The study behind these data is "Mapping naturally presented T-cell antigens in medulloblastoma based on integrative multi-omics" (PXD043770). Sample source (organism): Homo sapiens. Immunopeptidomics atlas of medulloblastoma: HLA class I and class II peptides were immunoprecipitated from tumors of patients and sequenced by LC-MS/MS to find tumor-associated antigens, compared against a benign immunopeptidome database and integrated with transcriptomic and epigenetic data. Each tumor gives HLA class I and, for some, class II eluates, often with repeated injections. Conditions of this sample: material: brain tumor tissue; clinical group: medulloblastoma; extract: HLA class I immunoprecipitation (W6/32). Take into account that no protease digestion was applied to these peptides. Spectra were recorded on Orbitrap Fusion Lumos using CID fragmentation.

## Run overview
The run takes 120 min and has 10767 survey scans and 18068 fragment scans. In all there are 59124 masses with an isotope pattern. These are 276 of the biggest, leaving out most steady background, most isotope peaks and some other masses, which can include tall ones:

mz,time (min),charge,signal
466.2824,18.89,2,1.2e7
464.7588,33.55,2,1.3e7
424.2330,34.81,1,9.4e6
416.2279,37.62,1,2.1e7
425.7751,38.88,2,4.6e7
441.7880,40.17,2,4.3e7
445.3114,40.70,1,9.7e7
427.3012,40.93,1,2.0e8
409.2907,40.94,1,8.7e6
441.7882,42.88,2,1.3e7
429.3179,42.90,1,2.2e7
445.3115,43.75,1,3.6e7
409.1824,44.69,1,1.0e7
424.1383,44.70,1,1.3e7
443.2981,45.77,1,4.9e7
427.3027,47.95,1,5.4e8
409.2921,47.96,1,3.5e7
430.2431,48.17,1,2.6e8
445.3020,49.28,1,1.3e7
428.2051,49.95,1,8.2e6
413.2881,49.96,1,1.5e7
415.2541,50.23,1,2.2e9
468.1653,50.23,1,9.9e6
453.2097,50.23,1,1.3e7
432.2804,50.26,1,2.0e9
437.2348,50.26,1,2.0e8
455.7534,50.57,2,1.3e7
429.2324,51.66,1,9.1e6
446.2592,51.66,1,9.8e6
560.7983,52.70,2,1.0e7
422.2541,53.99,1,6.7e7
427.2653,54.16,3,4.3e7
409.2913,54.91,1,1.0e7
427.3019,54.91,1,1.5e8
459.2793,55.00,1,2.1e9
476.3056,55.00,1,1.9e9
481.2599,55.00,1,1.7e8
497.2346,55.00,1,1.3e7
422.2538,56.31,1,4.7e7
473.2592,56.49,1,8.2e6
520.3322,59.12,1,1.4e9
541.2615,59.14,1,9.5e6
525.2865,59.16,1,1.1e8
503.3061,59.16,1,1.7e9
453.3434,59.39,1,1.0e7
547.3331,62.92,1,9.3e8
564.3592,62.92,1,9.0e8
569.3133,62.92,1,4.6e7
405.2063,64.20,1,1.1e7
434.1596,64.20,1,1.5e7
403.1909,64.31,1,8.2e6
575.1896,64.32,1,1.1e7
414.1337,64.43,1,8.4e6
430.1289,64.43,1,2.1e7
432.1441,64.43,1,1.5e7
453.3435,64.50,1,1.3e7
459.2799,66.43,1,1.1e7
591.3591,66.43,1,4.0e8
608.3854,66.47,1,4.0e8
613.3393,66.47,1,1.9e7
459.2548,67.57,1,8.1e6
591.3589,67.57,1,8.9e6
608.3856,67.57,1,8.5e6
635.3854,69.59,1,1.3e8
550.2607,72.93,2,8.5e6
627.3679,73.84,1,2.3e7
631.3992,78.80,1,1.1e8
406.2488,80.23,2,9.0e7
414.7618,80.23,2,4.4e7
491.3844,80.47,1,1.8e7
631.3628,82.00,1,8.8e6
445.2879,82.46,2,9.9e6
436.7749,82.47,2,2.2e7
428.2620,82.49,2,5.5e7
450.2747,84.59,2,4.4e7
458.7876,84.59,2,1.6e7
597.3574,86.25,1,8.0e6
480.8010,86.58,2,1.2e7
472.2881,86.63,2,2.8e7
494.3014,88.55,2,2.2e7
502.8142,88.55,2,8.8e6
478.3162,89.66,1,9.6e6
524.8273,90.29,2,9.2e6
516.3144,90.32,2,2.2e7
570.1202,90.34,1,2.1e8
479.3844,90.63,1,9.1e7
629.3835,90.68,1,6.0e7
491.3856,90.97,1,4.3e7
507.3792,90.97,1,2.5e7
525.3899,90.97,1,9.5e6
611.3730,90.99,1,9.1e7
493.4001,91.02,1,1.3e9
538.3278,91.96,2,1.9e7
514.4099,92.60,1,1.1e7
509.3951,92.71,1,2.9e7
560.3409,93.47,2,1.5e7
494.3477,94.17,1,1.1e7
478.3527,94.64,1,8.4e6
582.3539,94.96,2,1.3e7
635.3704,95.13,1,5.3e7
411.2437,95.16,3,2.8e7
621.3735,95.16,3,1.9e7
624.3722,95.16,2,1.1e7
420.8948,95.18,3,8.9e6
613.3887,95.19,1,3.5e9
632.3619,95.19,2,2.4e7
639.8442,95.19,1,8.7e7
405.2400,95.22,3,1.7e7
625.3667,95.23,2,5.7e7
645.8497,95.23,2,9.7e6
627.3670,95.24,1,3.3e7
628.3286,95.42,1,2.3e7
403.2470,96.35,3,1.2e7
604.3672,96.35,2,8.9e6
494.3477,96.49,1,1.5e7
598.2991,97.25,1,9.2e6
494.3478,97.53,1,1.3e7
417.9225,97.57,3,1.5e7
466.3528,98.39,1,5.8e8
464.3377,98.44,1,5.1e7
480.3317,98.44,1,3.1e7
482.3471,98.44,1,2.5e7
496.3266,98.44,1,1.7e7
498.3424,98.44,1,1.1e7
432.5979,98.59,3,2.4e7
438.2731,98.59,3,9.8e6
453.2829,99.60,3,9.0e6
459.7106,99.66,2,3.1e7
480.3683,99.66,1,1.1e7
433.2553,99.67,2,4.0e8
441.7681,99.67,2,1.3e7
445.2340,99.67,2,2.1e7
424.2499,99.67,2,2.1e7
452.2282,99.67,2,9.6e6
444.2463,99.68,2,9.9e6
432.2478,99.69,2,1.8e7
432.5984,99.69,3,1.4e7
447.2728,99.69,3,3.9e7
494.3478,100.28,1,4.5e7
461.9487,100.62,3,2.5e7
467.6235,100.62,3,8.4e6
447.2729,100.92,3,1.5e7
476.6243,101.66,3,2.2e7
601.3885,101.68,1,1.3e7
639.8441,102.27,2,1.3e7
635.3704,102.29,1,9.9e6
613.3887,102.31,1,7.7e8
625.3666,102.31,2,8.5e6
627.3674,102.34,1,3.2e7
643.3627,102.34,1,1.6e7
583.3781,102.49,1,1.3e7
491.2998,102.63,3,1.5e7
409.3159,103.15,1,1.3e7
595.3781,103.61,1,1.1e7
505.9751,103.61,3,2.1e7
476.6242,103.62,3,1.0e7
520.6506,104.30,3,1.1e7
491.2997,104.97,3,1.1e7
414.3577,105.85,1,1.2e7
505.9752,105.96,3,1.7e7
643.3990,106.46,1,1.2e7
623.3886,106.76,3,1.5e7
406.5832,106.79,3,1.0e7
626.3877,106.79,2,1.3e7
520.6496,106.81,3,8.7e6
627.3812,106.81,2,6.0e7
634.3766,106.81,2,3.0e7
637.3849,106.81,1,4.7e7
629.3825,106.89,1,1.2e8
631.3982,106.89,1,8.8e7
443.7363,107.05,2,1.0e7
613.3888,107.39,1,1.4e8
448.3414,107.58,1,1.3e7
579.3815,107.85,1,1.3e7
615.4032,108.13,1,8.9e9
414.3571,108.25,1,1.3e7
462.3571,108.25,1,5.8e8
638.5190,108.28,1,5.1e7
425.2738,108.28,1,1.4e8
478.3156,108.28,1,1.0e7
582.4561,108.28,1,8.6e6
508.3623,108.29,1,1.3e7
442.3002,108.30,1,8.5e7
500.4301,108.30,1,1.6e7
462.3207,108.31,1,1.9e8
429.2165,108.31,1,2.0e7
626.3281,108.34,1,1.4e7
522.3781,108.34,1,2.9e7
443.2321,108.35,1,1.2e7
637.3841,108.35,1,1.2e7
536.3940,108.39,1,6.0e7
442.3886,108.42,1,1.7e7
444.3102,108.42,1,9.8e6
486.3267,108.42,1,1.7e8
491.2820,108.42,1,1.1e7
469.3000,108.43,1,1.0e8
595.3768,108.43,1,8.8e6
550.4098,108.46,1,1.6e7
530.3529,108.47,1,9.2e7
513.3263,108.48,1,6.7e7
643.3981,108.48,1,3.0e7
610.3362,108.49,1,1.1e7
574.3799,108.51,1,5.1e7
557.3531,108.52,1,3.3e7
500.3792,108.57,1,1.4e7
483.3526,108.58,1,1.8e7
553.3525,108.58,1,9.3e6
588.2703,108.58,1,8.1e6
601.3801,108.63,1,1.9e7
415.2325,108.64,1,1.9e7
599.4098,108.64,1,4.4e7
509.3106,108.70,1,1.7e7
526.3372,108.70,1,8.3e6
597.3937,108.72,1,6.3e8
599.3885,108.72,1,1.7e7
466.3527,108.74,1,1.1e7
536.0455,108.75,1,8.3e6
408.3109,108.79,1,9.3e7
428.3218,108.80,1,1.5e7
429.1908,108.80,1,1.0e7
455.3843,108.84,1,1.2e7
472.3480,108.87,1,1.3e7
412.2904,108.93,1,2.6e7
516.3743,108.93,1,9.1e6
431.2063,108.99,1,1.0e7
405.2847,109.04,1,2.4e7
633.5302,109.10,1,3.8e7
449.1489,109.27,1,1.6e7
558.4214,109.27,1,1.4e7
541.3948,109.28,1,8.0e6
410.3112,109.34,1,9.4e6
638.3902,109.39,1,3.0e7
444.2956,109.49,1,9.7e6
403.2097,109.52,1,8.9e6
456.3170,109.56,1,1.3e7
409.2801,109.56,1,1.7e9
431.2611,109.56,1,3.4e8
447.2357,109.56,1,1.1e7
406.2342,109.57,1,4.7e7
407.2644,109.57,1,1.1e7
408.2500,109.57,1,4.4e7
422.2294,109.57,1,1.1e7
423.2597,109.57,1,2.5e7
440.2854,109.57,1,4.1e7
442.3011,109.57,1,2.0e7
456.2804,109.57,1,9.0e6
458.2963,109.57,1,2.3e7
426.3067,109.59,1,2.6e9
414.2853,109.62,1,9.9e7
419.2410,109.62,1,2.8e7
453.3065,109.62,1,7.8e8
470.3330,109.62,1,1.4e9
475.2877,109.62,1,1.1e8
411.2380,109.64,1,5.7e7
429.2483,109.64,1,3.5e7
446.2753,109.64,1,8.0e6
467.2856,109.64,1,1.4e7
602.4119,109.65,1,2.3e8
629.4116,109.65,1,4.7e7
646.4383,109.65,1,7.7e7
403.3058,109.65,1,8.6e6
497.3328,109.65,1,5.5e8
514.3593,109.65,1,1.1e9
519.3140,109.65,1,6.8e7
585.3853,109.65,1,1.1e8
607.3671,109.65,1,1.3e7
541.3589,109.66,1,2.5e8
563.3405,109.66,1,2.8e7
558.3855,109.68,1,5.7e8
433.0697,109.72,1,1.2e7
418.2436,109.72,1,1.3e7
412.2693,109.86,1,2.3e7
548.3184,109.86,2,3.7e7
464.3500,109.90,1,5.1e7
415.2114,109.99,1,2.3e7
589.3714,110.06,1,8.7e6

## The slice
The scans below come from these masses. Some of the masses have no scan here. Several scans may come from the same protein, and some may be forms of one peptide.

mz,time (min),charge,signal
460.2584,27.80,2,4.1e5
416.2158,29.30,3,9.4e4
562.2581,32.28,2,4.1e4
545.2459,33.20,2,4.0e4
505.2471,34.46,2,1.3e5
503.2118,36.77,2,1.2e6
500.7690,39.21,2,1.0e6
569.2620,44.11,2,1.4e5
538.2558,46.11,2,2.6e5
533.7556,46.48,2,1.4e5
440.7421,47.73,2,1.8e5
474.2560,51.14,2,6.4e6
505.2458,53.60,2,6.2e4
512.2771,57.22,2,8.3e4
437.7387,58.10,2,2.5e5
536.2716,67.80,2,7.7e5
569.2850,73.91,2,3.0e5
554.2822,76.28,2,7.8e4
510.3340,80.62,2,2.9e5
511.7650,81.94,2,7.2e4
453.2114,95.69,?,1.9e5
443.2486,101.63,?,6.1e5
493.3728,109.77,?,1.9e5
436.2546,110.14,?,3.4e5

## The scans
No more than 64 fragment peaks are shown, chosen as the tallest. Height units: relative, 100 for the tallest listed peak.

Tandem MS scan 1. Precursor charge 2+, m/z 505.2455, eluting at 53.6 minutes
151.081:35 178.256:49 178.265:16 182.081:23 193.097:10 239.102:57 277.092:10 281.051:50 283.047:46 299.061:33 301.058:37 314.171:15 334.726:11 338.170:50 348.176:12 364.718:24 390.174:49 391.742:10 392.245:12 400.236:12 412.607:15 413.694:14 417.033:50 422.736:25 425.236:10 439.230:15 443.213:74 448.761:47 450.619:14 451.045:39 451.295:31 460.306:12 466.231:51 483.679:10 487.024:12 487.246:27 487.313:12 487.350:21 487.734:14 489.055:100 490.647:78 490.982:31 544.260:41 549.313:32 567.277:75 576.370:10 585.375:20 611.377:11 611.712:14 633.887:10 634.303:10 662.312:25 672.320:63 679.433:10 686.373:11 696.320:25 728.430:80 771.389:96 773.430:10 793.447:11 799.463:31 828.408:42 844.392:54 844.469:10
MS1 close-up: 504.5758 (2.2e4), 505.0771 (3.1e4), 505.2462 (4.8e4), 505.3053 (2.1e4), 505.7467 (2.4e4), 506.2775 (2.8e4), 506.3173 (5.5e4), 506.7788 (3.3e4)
Interpretation: DVVETQVGY - almost certain, 99%
What each peak is: 182.081 [y1], 239.102 [y2], 314.171 [b3], 338.170 [y3], 443.213 [b4], 466.231 [y4], 544.260 [b5], 567.277 [y5], 672.320 [b6], 696.320 [y6], 771.389 [b7], 828.408 [b8]

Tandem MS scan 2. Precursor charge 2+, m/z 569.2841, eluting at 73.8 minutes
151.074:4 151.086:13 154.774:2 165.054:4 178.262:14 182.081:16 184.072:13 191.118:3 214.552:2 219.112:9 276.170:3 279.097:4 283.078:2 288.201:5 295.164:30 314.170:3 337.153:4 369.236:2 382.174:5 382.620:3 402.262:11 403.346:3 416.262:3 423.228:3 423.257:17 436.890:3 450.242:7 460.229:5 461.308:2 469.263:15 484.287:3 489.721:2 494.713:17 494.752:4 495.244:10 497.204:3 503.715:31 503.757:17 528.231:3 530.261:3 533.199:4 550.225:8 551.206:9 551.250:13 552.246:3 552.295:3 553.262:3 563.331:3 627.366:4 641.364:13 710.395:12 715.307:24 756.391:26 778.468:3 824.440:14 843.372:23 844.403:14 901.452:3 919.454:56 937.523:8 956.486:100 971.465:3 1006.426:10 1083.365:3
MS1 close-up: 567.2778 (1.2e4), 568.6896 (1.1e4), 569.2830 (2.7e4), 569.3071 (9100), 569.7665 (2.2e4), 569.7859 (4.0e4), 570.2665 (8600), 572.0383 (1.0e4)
Interpretation: FAYDAFKIY - almost certain, 99%
What each peak is: 182.081 [y1], 191.118 [a2], 219.112 [b2], 276.170 [int(FK)], 279.097 [int(YD)], 295.164 [y2], 382.174 [b3], 423.257 [y3], 460.229 [y7++], 497.204 [b4], 550.225 [b5-H2O], 641.364 [y5], 715.307 [b6], 756.391 [y6], 919.454 [y7], 956.486 [b8]
Likely interfering peptide: AELNFFQRI (2+), giving 288.201 [y2], 314.170 [b3], 416.262 [y3], 563.331 [y4], 710.395 [y5], 824.440 [y6], 937.523 [y7]

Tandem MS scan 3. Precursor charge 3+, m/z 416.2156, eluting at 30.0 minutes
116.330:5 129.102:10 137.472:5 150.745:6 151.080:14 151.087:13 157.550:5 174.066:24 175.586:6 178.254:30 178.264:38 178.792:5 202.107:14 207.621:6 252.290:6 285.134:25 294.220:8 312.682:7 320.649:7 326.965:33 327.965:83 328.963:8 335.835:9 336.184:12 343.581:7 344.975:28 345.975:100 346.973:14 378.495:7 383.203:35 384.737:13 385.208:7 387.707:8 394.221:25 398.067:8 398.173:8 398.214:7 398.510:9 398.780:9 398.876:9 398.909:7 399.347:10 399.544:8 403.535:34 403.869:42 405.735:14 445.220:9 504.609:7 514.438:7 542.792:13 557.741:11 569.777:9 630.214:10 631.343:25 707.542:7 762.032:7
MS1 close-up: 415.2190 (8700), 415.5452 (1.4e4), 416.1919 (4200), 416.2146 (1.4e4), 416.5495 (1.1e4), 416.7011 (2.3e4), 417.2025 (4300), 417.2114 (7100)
Interpretation: none found

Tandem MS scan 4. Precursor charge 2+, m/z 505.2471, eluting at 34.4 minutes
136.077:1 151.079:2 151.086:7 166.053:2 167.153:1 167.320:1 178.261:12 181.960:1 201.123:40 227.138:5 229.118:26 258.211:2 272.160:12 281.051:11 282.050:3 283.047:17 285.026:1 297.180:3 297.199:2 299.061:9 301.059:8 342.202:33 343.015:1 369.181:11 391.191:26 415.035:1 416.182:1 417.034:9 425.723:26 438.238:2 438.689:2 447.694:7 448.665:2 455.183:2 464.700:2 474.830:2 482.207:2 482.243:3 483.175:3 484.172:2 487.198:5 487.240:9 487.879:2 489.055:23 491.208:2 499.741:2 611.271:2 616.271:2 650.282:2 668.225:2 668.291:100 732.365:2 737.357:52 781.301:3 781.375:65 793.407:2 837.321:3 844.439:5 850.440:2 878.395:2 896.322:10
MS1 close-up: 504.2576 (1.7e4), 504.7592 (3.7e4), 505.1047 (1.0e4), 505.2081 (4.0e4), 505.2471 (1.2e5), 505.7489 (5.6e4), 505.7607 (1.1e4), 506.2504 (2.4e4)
Interpretation: DLIGKTSEM[Oxidation] - almost certain, 98%
What each peak is: 166.053 [y1], 201.123 [a2], 229.118 [b2], 342.202 [b3], 391.191 [y7++], 483.175 [y4], 611.271 [y5], 650.282 [y6-H2O], 668.291 [y6], 781.375 [y7], 844.439 [b8]

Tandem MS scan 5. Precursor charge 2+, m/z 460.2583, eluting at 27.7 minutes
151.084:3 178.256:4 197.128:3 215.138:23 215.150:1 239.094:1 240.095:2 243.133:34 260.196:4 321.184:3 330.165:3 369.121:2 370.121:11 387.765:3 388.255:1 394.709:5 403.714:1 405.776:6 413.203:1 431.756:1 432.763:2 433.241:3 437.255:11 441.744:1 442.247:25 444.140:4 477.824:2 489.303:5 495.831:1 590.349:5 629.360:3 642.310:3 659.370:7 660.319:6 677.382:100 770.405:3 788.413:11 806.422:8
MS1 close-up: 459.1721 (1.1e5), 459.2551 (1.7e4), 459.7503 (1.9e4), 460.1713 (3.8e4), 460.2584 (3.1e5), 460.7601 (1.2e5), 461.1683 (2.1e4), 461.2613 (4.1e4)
Interpretation: IESTTQKI - almost certain, 99%
What each peak is: 215.138 [a2], 243.133 [b2], 260.196 [y2], 330.165 [b3], 388.255 [y3], 394.709 [b7++], 403.714 [y7++], 413.203 [b4-H2O], 489.303 [y4], 590.349 [y5], 642.310 [b6-H2O], 659.370 [y6-H2O], 660.319 [b6], 677.382 [y6], 770.405 [b7-H2O], 788.413 [b7], 806.422 [y7]

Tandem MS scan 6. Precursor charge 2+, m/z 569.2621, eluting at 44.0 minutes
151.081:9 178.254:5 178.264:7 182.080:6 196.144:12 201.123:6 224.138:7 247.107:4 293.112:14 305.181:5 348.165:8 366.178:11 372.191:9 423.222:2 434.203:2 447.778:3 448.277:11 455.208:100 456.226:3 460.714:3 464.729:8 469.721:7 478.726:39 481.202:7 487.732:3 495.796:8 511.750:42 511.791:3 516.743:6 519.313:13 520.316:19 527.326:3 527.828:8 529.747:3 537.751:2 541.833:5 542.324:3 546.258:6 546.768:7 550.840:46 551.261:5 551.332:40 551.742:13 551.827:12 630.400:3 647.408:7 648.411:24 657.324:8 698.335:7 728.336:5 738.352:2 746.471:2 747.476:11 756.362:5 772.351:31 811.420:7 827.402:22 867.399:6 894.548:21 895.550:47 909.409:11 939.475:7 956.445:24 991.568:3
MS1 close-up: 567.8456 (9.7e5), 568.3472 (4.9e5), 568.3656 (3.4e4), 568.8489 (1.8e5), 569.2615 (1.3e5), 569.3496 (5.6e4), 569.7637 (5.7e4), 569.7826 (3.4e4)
Interpretation: DIHDKFAEY - almost certain, 99%
What each peak is: 182.080 [y1], 201.123 [a2], 293.112 [y2-H2O], 348.165 [b3-H2O], 366.178 [b3], 455.208 [y7++], 469.721 [b8-H2O++], 478.726 [b8++], 481.202 [b4], 511.750 [y8++], 657.324 [y5], 738.352 [b6-H2O], 756.362 [b6], 772.351 [y6], 827.402 [b7], 909.409 [y7], 956.445 [b8]
Likely interfering peptide: QIFVKTLTGK (2+), giving 305.181 [y3], 519.313 [y5], 647.408 [y6], 746.471 [y7]

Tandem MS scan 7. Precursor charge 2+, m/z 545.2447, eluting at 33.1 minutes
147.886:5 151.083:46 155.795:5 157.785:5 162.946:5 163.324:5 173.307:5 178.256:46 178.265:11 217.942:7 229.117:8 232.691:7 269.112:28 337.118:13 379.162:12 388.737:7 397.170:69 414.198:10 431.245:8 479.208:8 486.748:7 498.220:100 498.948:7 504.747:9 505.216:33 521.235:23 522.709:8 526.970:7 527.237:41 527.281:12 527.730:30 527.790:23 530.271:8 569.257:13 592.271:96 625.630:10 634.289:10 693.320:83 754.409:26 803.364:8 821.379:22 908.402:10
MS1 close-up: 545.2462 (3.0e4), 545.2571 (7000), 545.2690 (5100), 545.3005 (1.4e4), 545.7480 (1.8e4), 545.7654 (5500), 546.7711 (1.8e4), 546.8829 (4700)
Interpretation: YTQQATQSY - almost certain, 99%
What each peak is: 269.112 [y2], 379.162 [y3-H2O], 397.170 [y3], 498.220 [y4], 521.235 [b4], 569.257 [y5], 592.271 [b5], 693.320 [b6], 803.364 [b7-H2O], 821.379 [b7], 908.402 [b8]

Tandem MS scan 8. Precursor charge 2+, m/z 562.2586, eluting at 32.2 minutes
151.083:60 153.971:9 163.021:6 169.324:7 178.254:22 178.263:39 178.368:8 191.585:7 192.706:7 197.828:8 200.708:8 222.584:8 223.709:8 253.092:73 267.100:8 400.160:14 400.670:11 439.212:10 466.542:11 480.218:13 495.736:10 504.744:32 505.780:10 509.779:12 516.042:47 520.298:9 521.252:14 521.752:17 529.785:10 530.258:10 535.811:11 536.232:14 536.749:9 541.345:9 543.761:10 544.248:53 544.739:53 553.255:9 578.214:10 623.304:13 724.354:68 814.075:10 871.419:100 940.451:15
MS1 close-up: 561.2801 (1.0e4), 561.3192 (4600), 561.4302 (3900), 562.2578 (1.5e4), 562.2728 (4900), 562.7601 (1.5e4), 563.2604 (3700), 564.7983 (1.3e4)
Interpretation: DHFTKDITM[Oxidation] - almost certain, 99%
What each peak is: 253.092 [b2], 267.100 [y2], 400.160 [b3], 495.736 [y8-H2O++], 504.744 [y8++], 530.258 [parent-CH4SO++], 553.255 [parent-H2O++], 623.304 [y5], 724.354 [y6], 871.419 [y7], 940.451 [b8-H2O]

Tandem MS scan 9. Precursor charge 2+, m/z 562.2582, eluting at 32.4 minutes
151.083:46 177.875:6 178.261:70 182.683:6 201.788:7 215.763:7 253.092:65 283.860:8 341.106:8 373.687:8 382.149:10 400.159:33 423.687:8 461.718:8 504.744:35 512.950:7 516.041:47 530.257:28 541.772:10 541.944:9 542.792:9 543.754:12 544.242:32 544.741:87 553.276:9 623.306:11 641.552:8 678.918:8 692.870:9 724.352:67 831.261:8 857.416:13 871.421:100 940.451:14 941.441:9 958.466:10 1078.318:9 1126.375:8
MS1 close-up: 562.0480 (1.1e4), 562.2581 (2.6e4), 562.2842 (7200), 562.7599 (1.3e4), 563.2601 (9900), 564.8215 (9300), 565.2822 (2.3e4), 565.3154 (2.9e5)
Same precursor as scan 8 and at about the same time. The peaks in common include that scan's b2, b3, y5, y6, y7 and y8++.
Interpretation: DHFTKDITM[Oxidation] - almost certain, 99%
What each peak is: 253.092 [b2], 382.149 [b3-H2O], 400.159 [b3], 504.744 [y8++], 530.257 [parent-CH4SO++], 623.306 [y5], 724.352 [y6], 857.416 [b7], 871.421 [y7], 940.451 [b8-H2O], 941.441 [b8-NH3], 958.466 [b8]

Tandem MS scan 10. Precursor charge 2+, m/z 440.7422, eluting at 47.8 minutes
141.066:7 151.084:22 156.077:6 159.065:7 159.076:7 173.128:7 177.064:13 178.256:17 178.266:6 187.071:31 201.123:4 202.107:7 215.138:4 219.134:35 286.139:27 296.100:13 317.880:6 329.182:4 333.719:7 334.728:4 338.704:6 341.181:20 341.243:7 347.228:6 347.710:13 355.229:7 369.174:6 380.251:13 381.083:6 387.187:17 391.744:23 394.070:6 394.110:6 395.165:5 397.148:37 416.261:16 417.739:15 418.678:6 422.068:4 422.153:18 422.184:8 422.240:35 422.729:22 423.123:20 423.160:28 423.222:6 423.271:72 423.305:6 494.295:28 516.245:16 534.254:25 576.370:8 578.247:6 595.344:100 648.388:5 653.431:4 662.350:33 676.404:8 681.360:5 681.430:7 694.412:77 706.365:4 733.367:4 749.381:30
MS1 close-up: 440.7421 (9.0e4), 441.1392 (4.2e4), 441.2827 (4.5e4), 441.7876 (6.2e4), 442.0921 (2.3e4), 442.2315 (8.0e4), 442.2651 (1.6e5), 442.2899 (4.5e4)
Interpretation: GEVTFKSI - almost certain, 99%
What each peak is: 159.076 [a2], 187.071 [b2], 201.123 [y2-H2O], 219.134 [y2], 286.139 [b3], 338.704 [y6-H2O++], 347.228 [y3], 347.710 [y6++], 369.174 [b4-H2O], 387.187 [b4], 494.295 [y4], 516.245 [b5-H2O], 534.254 [b5], 595.344 [y5], 662.350 [b6], 676.404 [y6-H2O], 694.412 [y6], 749.381 [b7]

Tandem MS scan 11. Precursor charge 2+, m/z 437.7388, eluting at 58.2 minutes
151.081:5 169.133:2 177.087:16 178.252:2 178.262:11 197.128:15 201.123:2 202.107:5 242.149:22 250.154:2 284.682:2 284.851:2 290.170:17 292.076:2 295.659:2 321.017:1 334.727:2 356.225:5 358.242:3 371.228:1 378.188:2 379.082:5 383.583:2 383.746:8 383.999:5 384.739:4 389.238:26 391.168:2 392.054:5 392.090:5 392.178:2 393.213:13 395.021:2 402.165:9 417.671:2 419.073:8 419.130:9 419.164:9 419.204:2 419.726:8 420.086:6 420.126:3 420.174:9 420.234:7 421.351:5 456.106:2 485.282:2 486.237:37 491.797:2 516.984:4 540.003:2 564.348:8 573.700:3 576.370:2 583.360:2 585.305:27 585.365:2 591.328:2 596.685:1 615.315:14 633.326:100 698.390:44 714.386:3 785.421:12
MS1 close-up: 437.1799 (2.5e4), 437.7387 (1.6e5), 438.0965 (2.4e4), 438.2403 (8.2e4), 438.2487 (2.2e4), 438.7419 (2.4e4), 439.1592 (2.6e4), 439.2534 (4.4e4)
Interpretation: AAVPM[Oxidation]VLSA - almost certain, 99%
What each peak is: 169.133 [int(VP-CO)], 177.087 [y2], 197.128 [int(VP)], 201.123 [int(LS)], 242.149 [b3], 290.170 [y3], 371.228 [y4-H2O], 389.238 [y4], 486.237 [b5], 585.305 [b6], 615.315 [y6-H2O], 633.326 [y6], 698.390 [b7], 714.386 [y7-H2O], 785.421 [b8]

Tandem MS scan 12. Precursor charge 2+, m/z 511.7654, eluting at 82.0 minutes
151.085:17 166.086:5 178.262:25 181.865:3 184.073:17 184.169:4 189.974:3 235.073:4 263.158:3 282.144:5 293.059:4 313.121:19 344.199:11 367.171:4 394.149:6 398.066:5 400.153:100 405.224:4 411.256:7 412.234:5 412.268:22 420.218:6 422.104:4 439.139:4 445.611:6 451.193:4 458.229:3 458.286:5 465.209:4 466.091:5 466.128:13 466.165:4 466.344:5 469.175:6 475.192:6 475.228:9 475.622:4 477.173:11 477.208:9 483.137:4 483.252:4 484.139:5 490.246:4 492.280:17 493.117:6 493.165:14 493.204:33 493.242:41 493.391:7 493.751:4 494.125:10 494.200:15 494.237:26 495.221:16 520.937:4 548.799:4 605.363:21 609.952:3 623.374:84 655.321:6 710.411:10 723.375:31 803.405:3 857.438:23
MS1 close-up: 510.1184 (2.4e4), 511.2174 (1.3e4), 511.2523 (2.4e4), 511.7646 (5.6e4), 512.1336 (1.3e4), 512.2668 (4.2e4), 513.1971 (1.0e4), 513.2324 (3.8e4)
Interpretation: EVAPILSM[Oxidation]F - almost certain, 99%
What each peak is: 166.086 [y1], 235.073 [int(SM[Oxidation])], 282.144 [b3-H2O], 313.121 [y2], 400.153 [y3], 411.256 [int(PILS)], 492.280 [b5-H2O], 495.221 [y4-H2O], 605.363 [b6-H2O], 623.374 [b6], 710.411 [b7], 723.375 [y6], 857.438 [b8]

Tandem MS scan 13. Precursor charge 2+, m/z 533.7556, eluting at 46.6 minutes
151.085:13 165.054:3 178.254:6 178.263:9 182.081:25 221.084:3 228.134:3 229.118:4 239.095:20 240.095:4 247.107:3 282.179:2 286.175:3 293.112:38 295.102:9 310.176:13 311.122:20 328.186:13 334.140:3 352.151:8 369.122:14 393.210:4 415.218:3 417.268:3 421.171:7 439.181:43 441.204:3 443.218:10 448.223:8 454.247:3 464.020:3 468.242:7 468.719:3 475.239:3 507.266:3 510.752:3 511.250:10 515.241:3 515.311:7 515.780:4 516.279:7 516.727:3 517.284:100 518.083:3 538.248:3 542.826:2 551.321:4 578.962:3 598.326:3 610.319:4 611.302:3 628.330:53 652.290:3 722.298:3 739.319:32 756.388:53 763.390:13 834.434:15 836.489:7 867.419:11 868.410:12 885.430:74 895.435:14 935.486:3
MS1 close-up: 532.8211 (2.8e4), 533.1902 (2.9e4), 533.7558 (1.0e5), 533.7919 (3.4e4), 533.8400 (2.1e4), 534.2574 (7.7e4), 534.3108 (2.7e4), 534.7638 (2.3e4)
Interpretation: EVVSNVQEY - almost certain, 99%
What each peak is: 182.081 [y1], 228.134 [int(VQ)], 229.118 [b2], 286.175 [int(VVS)], 293.112 [y2-H2O], 310.176 [b3-H2O], 311.122 [y2], 328.186 [b3], 415.218 [b4], 421.171 [y3-H2O], 439.181 [y3], 511.250 [b5-H2O], 538.248 [y4], 610.319 [b6-H2O], 611.302 [b6-NH3], 628.330 [b6], 652.290 [y5], 722.298 [y6-NH3], 739.319 [y6], 756.388 [b7], 867.419 [b8-H2O], 868.410 [b8-NH3], 885.430 [b8]

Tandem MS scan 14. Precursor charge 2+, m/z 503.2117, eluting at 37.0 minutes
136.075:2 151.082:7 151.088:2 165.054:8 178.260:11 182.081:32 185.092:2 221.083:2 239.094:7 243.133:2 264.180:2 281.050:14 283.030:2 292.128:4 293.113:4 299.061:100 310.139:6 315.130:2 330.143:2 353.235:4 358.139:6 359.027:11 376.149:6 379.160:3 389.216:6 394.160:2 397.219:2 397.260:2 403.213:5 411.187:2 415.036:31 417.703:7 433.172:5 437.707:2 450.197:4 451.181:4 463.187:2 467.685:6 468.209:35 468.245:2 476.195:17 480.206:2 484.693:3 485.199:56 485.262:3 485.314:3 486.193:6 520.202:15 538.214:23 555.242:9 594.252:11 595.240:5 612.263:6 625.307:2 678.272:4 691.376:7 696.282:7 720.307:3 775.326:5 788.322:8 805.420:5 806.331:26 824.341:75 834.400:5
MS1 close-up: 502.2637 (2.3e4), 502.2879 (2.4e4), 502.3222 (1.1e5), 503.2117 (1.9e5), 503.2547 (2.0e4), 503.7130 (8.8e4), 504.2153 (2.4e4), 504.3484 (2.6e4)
Interpretation: ETYGSGTQY - almost certain, 99%
What each peak is: 136.075 [Y immonium], 182.081 [y1], 292.128 [y2-H2O], 293.113 [y2-NH3], 310.139 [y2], 376.149 [b3-H2O], 394.160 [b3], 411.187 [y3], 433.172 [b4-H2O], 450.197 [y4-H2O], 451.181 [b4], 468.209 [y4], 520.202 [b5-H2O], 538.214 [b5], 555.242 [y5], 594.252 [y6-H2O], 595.240 [b6], 612.263 [y6], 678.272 [b7-H2O], 696.282 [b7], 775.326 [y7], 806.331 [b8-H2O], 824.341 [b8]

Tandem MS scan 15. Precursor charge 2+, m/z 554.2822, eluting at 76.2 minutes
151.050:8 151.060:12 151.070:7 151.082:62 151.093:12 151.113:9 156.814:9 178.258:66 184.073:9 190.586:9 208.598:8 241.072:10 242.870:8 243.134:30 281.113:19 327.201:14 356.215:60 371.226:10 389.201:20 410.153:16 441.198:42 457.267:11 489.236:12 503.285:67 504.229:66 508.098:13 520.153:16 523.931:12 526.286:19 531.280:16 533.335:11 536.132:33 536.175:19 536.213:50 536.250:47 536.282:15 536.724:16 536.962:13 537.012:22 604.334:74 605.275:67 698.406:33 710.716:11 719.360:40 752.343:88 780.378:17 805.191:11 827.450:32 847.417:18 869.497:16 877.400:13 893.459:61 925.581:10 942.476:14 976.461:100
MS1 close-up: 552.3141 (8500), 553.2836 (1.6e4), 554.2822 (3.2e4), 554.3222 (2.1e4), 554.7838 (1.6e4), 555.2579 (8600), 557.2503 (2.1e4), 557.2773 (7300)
Interpretation: IEIFTDQEI - almost certain, 99%
What each peak is: 243.134 [b2], 356.215 [b3], 389.201 [y3], 503.285 [b4], 504.229 [y4], 604.334 [b5], 605.275 [y5], 719.360 [b6], 752.343 [y6], 847.417 [b7], 976.461 [b8]

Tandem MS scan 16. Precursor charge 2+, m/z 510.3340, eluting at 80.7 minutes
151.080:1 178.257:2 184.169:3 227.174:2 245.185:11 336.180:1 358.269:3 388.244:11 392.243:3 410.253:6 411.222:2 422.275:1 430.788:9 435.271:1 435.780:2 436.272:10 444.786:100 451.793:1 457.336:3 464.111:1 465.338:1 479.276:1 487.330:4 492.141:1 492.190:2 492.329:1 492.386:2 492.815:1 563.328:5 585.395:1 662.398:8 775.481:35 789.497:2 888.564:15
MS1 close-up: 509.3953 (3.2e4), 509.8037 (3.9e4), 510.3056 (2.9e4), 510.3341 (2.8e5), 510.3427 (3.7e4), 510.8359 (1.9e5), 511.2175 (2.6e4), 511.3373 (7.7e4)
Interpretation: LHALQVLLL - almost certain, 99%
What each peak is: 227.174 [y2-H2O], 245.185 [y2], 358.269 [y3], 388.244 [b7++], 435.271 [b4], 435.780 [b8-H2O++], 436.272 [b8-NH3++], 444.786 [b8++], 457.336 [y4], 563.328 [b5], 585.395 [y5], 662.398 [b6], 775.481 [b7], 888.564 [b8]

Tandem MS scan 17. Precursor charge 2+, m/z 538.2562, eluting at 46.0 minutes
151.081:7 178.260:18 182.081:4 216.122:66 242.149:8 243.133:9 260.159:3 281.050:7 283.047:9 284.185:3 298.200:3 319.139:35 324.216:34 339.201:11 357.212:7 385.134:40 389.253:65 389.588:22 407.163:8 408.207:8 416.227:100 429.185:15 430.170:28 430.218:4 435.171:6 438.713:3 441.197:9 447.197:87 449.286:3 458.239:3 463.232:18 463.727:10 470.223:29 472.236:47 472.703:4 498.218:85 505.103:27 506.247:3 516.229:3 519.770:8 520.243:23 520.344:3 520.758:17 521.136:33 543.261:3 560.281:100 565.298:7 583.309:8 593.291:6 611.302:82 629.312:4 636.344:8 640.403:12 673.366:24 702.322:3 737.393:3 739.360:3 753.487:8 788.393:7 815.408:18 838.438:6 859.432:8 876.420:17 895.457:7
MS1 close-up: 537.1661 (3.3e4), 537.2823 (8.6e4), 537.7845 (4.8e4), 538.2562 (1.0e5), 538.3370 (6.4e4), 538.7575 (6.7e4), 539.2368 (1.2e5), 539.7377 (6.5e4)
Interpretation: ESADLIQHY - almost certain, 99%
What each peak is: 182.081 [y1], 242.149 [int(IQ)], 319.139 [y2], 385.134 [b4-H2O], 429.185 [y3-H2O], 430.170 [y3-NH3], 430.218 [y7++], 438.713 [b8-H2O++], 447.197 [y3], 498.218 [b5-H2O], 516.229 [b5], 543.261 [y4-NH3], 560.281 [y4], 611.302 [b6-H2O], 629.312 [b6], 673.366 [y5], 739.360 [b7-H2O], 788.393 [y6], 859.432 [y7], 876.420 [b8-H2O]
Likely interfering peptide: HTNGLITTGY (2+), giving 441.197 [y4], 636.344 [b6], 737.393 [b7], 838.438 [b8], 895.457 [b9]

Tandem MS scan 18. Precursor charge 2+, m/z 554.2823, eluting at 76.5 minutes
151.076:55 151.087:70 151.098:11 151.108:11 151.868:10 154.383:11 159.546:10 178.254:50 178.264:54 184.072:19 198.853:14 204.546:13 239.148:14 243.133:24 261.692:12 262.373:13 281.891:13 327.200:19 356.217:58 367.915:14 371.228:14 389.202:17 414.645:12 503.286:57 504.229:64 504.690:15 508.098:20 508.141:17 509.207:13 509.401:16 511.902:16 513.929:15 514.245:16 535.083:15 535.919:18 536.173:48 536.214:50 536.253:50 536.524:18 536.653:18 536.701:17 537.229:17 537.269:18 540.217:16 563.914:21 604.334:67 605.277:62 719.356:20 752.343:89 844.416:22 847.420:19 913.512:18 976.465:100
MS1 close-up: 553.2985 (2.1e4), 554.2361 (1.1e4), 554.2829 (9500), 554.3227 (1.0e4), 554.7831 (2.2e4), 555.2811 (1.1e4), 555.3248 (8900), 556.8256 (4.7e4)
Same precursor as scan 15 and at about the same time. Shared peaks include scan 15's b5, b6, b7, b8, y3, y4, y5 and y6.
Interpretation: IEIFTDQEI - almost certain, 99%
What each peak is: 243.133 [b2], 356.217 [b3], 389.202 [y3], 503.286 [b4], 504.229 [y4], 604.334 [b5], 605.277 [y5], 719.356 [b6], 752.343 [y6], 847.420 [b7], 976.465 [b8]

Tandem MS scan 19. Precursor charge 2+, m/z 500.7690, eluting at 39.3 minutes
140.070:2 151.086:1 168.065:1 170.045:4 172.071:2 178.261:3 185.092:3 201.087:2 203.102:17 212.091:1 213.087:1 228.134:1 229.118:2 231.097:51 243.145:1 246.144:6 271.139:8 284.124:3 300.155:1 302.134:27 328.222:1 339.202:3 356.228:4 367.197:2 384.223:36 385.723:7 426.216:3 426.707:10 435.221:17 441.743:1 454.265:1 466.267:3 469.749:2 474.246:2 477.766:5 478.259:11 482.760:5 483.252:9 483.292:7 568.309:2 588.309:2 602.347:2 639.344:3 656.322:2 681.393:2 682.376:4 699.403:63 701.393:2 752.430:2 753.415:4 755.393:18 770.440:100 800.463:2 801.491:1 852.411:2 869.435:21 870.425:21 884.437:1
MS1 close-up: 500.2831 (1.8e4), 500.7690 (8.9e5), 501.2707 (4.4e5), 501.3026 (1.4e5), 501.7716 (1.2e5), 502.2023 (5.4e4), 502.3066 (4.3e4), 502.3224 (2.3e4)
Interpretation: TEAPKEVNI - almost certain, 99%
What each peak is: 201.087 [int(EA)], 203.102 [a2], 213.087 [b2-H2O], 228.134 [y2-H2O], 229.118 [y2-NH3], 231.097 [b2], 246.144 [y2], 284.124 [b3-H2O], 302.134 [b3], 385.723 [y7++], 426.216 [b8-H2O++], 426.707 [b8-NH3++], 435.221 [b8++], 454.265 [int(PKEV)], 568.309 [int(PKEVN)], 602.347 [y5], 656.322 [b6], 681.393 [y6-H2O], 682.376 [y6-NH3], 699.403 [y6], 752.430 [y7-H2O], 753.415 [y7-NH3], 755.393 [b7], 770.440 [y7], 852.411 [b8-NH3], 869.435 [b8]

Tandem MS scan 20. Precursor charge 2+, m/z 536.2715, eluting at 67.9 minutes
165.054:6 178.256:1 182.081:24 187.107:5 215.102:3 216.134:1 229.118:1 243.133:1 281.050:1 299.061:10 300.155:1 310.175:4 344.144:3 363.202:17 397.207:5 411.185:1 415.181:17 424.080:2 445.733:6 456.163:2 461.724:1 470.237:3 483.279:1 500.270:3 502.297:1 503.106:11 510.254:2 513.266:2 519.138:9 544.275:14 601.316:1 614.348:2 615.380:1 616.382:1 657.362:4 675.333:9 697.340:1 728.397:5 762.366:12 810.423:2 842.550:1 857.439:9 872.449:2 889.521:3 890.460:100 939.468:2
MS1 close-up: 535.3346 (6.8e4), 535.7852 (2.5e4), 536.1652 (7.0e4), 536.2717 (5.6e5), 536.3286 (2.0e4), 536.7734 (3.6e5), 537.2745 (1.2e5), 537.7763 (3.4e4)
Interpretation: DVEAIFSKY - almost certain, 99%
What each peak is: 182.081 [y1], 187.107 [a2], 215.102 [b2], 216.134 [int(SK)], 229.118 [int(VE)], 300.155 [int(VEA)], 310.175 [y2], 344.144 [b3], 363.202 [int(FSK)], 397.207 [y3], 415.181 [b4], 445.733 [b8++], 510.254 [b5-H2O], 544.275 [y4], 657.362 [y5], 675.333 [b6], 728.397 [y6], 762.366 [b7], 857.439 [y7], 872.449 [b8-H2O], 890.460 [b8]

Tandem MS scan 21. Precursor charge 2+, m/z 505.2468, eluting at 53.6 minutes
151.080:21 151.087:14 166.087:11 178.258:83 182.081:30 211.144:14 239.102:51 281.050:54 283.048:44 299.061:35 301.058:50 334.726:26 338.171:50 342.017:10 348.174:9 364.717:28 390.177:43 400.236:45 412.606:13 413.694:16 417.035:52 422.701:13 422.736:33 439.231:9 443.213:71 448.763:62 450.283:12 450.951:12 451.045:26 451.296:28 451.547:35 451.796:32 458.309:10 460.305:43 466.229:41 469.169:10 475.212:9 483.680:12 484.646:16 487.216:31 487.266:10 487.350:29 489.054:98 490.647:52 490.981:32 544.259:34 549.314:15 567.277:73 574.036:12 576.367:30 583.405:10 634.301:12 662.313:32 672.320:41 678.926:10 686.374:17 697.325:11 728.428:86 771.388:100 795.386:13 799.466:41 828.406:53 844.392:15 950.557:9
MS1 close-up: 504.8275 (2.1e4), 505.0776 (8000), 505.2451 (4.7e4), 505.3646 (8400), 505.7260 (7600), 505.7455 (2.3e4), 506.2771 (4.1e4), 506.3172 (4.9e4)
Same precursor as scan 1 and at about the same time. Recurring here: that scan's b6, b7, b8, y1, y2, y3, y4 and y5.
Interpretation: DVVETQVGY - almost certain, 99%
What each peak is: 182.081 [y1], 239.102 [y2], 338.171 [y3], 443.213 [b4], 466.229 [y4], 544.259 [b5], 567.277 [y5], 672.320 [b6], 771.388 [b7], 795.386 [y7], 828.406 [b8]

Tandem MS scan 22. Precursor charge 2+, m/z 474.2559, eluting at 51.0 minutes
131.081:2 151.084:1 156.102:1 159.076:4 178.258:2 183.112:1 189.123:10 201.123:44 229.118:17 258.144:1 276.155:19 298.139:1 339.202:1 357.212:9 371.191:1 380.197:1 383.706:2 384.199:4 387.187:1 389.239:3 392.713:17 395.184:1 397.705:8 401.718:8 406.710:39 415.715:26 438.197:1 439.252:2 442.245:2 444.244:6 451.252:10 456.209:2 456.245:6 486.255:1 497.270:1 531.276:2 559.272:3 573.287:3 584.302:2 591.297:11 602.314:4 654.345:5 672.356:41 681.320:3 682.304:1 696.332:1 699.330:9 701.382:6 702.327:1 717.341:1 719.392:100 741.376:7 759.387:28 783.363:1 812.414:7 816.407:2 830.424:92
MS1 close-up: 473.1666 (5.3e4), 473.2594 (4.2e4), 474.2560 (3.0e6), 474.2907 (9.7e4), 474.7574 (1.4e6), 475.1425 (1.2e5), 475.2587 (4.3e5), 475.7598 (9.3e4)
Interpretation: DIKDSISAV - highly likely, 95%
What each peak is: 131.081 [int(SA-CO)], 159.076 [int(SA)], 189.123 [y2], 201.123 [a2], 229.118 [b2], 258.144 [y3-H2O], 276.155 [y3], 339.202 [b3-H2O], 357.212 [b3], 371.191 [b7-H2O++], 380.197 [b7++], 389.239 [y4], 406.710 [b8-H2O++], 415.715 [b8++], 444.244 [int(IKDS)], 531.276 [a5], 559.272 [b5], 573.287 [y6-H2O], 591.297 [y6], 654.345 [b6-H2O], 672.356 [b6], 701.382 [y7-H2O], 719.392 [y7], 741.376 [b7-H2O], 759.387 [b7], 812.414 [b8-H2O], 830.424 [b8]

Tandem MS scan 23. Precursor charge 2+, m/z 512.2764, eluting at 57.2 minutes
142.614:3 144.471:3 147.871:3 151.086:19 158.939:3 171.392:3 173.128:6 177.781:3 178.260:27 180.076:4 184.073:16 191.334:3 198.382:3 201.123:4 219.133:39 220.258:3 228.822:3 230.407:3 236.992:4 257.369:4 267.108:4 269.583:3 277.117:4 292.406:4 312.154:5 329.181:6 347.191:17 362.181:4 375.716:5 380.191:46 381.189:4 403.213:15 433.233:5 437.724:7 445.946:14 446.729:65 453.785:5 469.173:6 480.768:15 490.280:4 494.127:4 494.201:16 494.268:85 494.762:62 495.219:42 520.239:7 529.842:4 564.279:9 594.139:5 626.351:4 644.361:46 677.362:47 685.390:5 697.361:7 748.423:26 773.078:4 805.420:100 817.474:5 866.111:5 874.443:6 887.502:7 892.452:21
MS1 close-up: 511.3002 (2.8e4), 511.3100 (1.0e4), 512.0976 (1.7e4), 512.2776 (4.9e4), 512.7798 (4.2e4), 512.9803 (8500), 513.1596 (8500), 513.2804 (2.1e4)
Interpretation: HEIPSLQSI - almost certain, 99%
What each peak is: 201.123 [y2-H2O], 219.133 [y2], 267.108 [b2], 329.181 [y3-H2O], 347.191 [y3], 362.181 [b3-H2O], 380.191 [b3], 403.213 [b7++], 437.724 [b8-H2O++], 446.729 [b8++], 564.279 [b5], 626.351 [y6-H2O], 644.361 [y6], 677.362 [b6], 805.420 [b7], 874.443 [b8-H2O], 892.452 [b8]

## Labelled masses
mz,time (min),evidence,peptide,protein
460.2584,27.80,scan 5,IESTTQKI,PARP14
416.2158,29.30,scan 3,unknown,-
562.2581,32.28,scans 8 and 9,DHFTKDITM[Oxidation],RGS5
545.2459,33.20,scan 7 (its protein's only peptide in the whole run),YTQQATQSY,FUS (rests on one peptide)
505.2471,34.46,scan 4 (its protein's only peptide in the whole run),DLIGKTSEM[Oxidation],REV3L (rests on one peptide)
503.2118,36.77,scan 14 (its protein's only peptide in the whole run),ETYGSGTQY,VPS36 (rests on one peptide)
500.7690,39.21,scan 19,TEAPKEVNI,RGS5
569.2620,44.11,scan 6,DIHDKFAEY,RBM8A
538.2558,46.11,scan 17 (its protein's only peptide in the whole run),ESADLIQHY,ZNF543 (rests on one peptide)
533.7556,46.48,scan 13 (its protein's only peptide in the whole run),EVVSNVQEY,COQ10A (rests on one peptide)
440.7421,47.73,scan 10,GEVTFKSI,HSP90B1 (or a close relative)
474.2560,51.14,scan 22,DIKDSISAV,MAP1B
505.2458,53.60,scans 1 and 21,DVVETQVGY,DOCK9
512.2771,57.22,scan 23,HEIPSLQSI,UBR4
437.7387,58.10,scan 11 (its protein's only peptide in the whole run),AAVPM[Oxidation]VLSA,IFI27 (rests on one peptide)
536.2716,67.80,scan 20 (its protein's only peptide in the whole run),DVEAIFSKY,HNRNPC (or a close relative) (rests on one peptide)
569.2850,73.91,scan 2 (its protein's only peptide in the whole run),FAYDAFKIY,CMTM5 (rests on one peptide)
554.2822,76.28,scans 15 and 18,IEIFTDQEI,MAP1B
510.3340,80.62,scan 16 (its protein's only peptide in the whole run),LHALQVLLL,PPBP (rests on one peptide)
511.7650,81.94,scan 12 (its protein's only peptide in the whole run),EVAPILSM[Oxidation]F,SLC12A5 (rests on one peptide)
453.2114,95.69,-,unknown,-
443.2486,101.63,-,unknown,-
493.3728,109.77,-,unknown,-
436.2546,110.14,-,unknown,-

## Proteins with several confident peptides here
- Scans 8, 9 and 19: 2 peptides of Regulator of G-protein signaling 5 (RGS5, O15539). These scans cover residues 123-140 of its 181 residues.
- Scans 15, 18 and 22: 2 peptides of Microtubule-associated protein 1B (MAP1B, P46821). These scans cover residues 163-171 and 1238-1246 of its 2468 residues.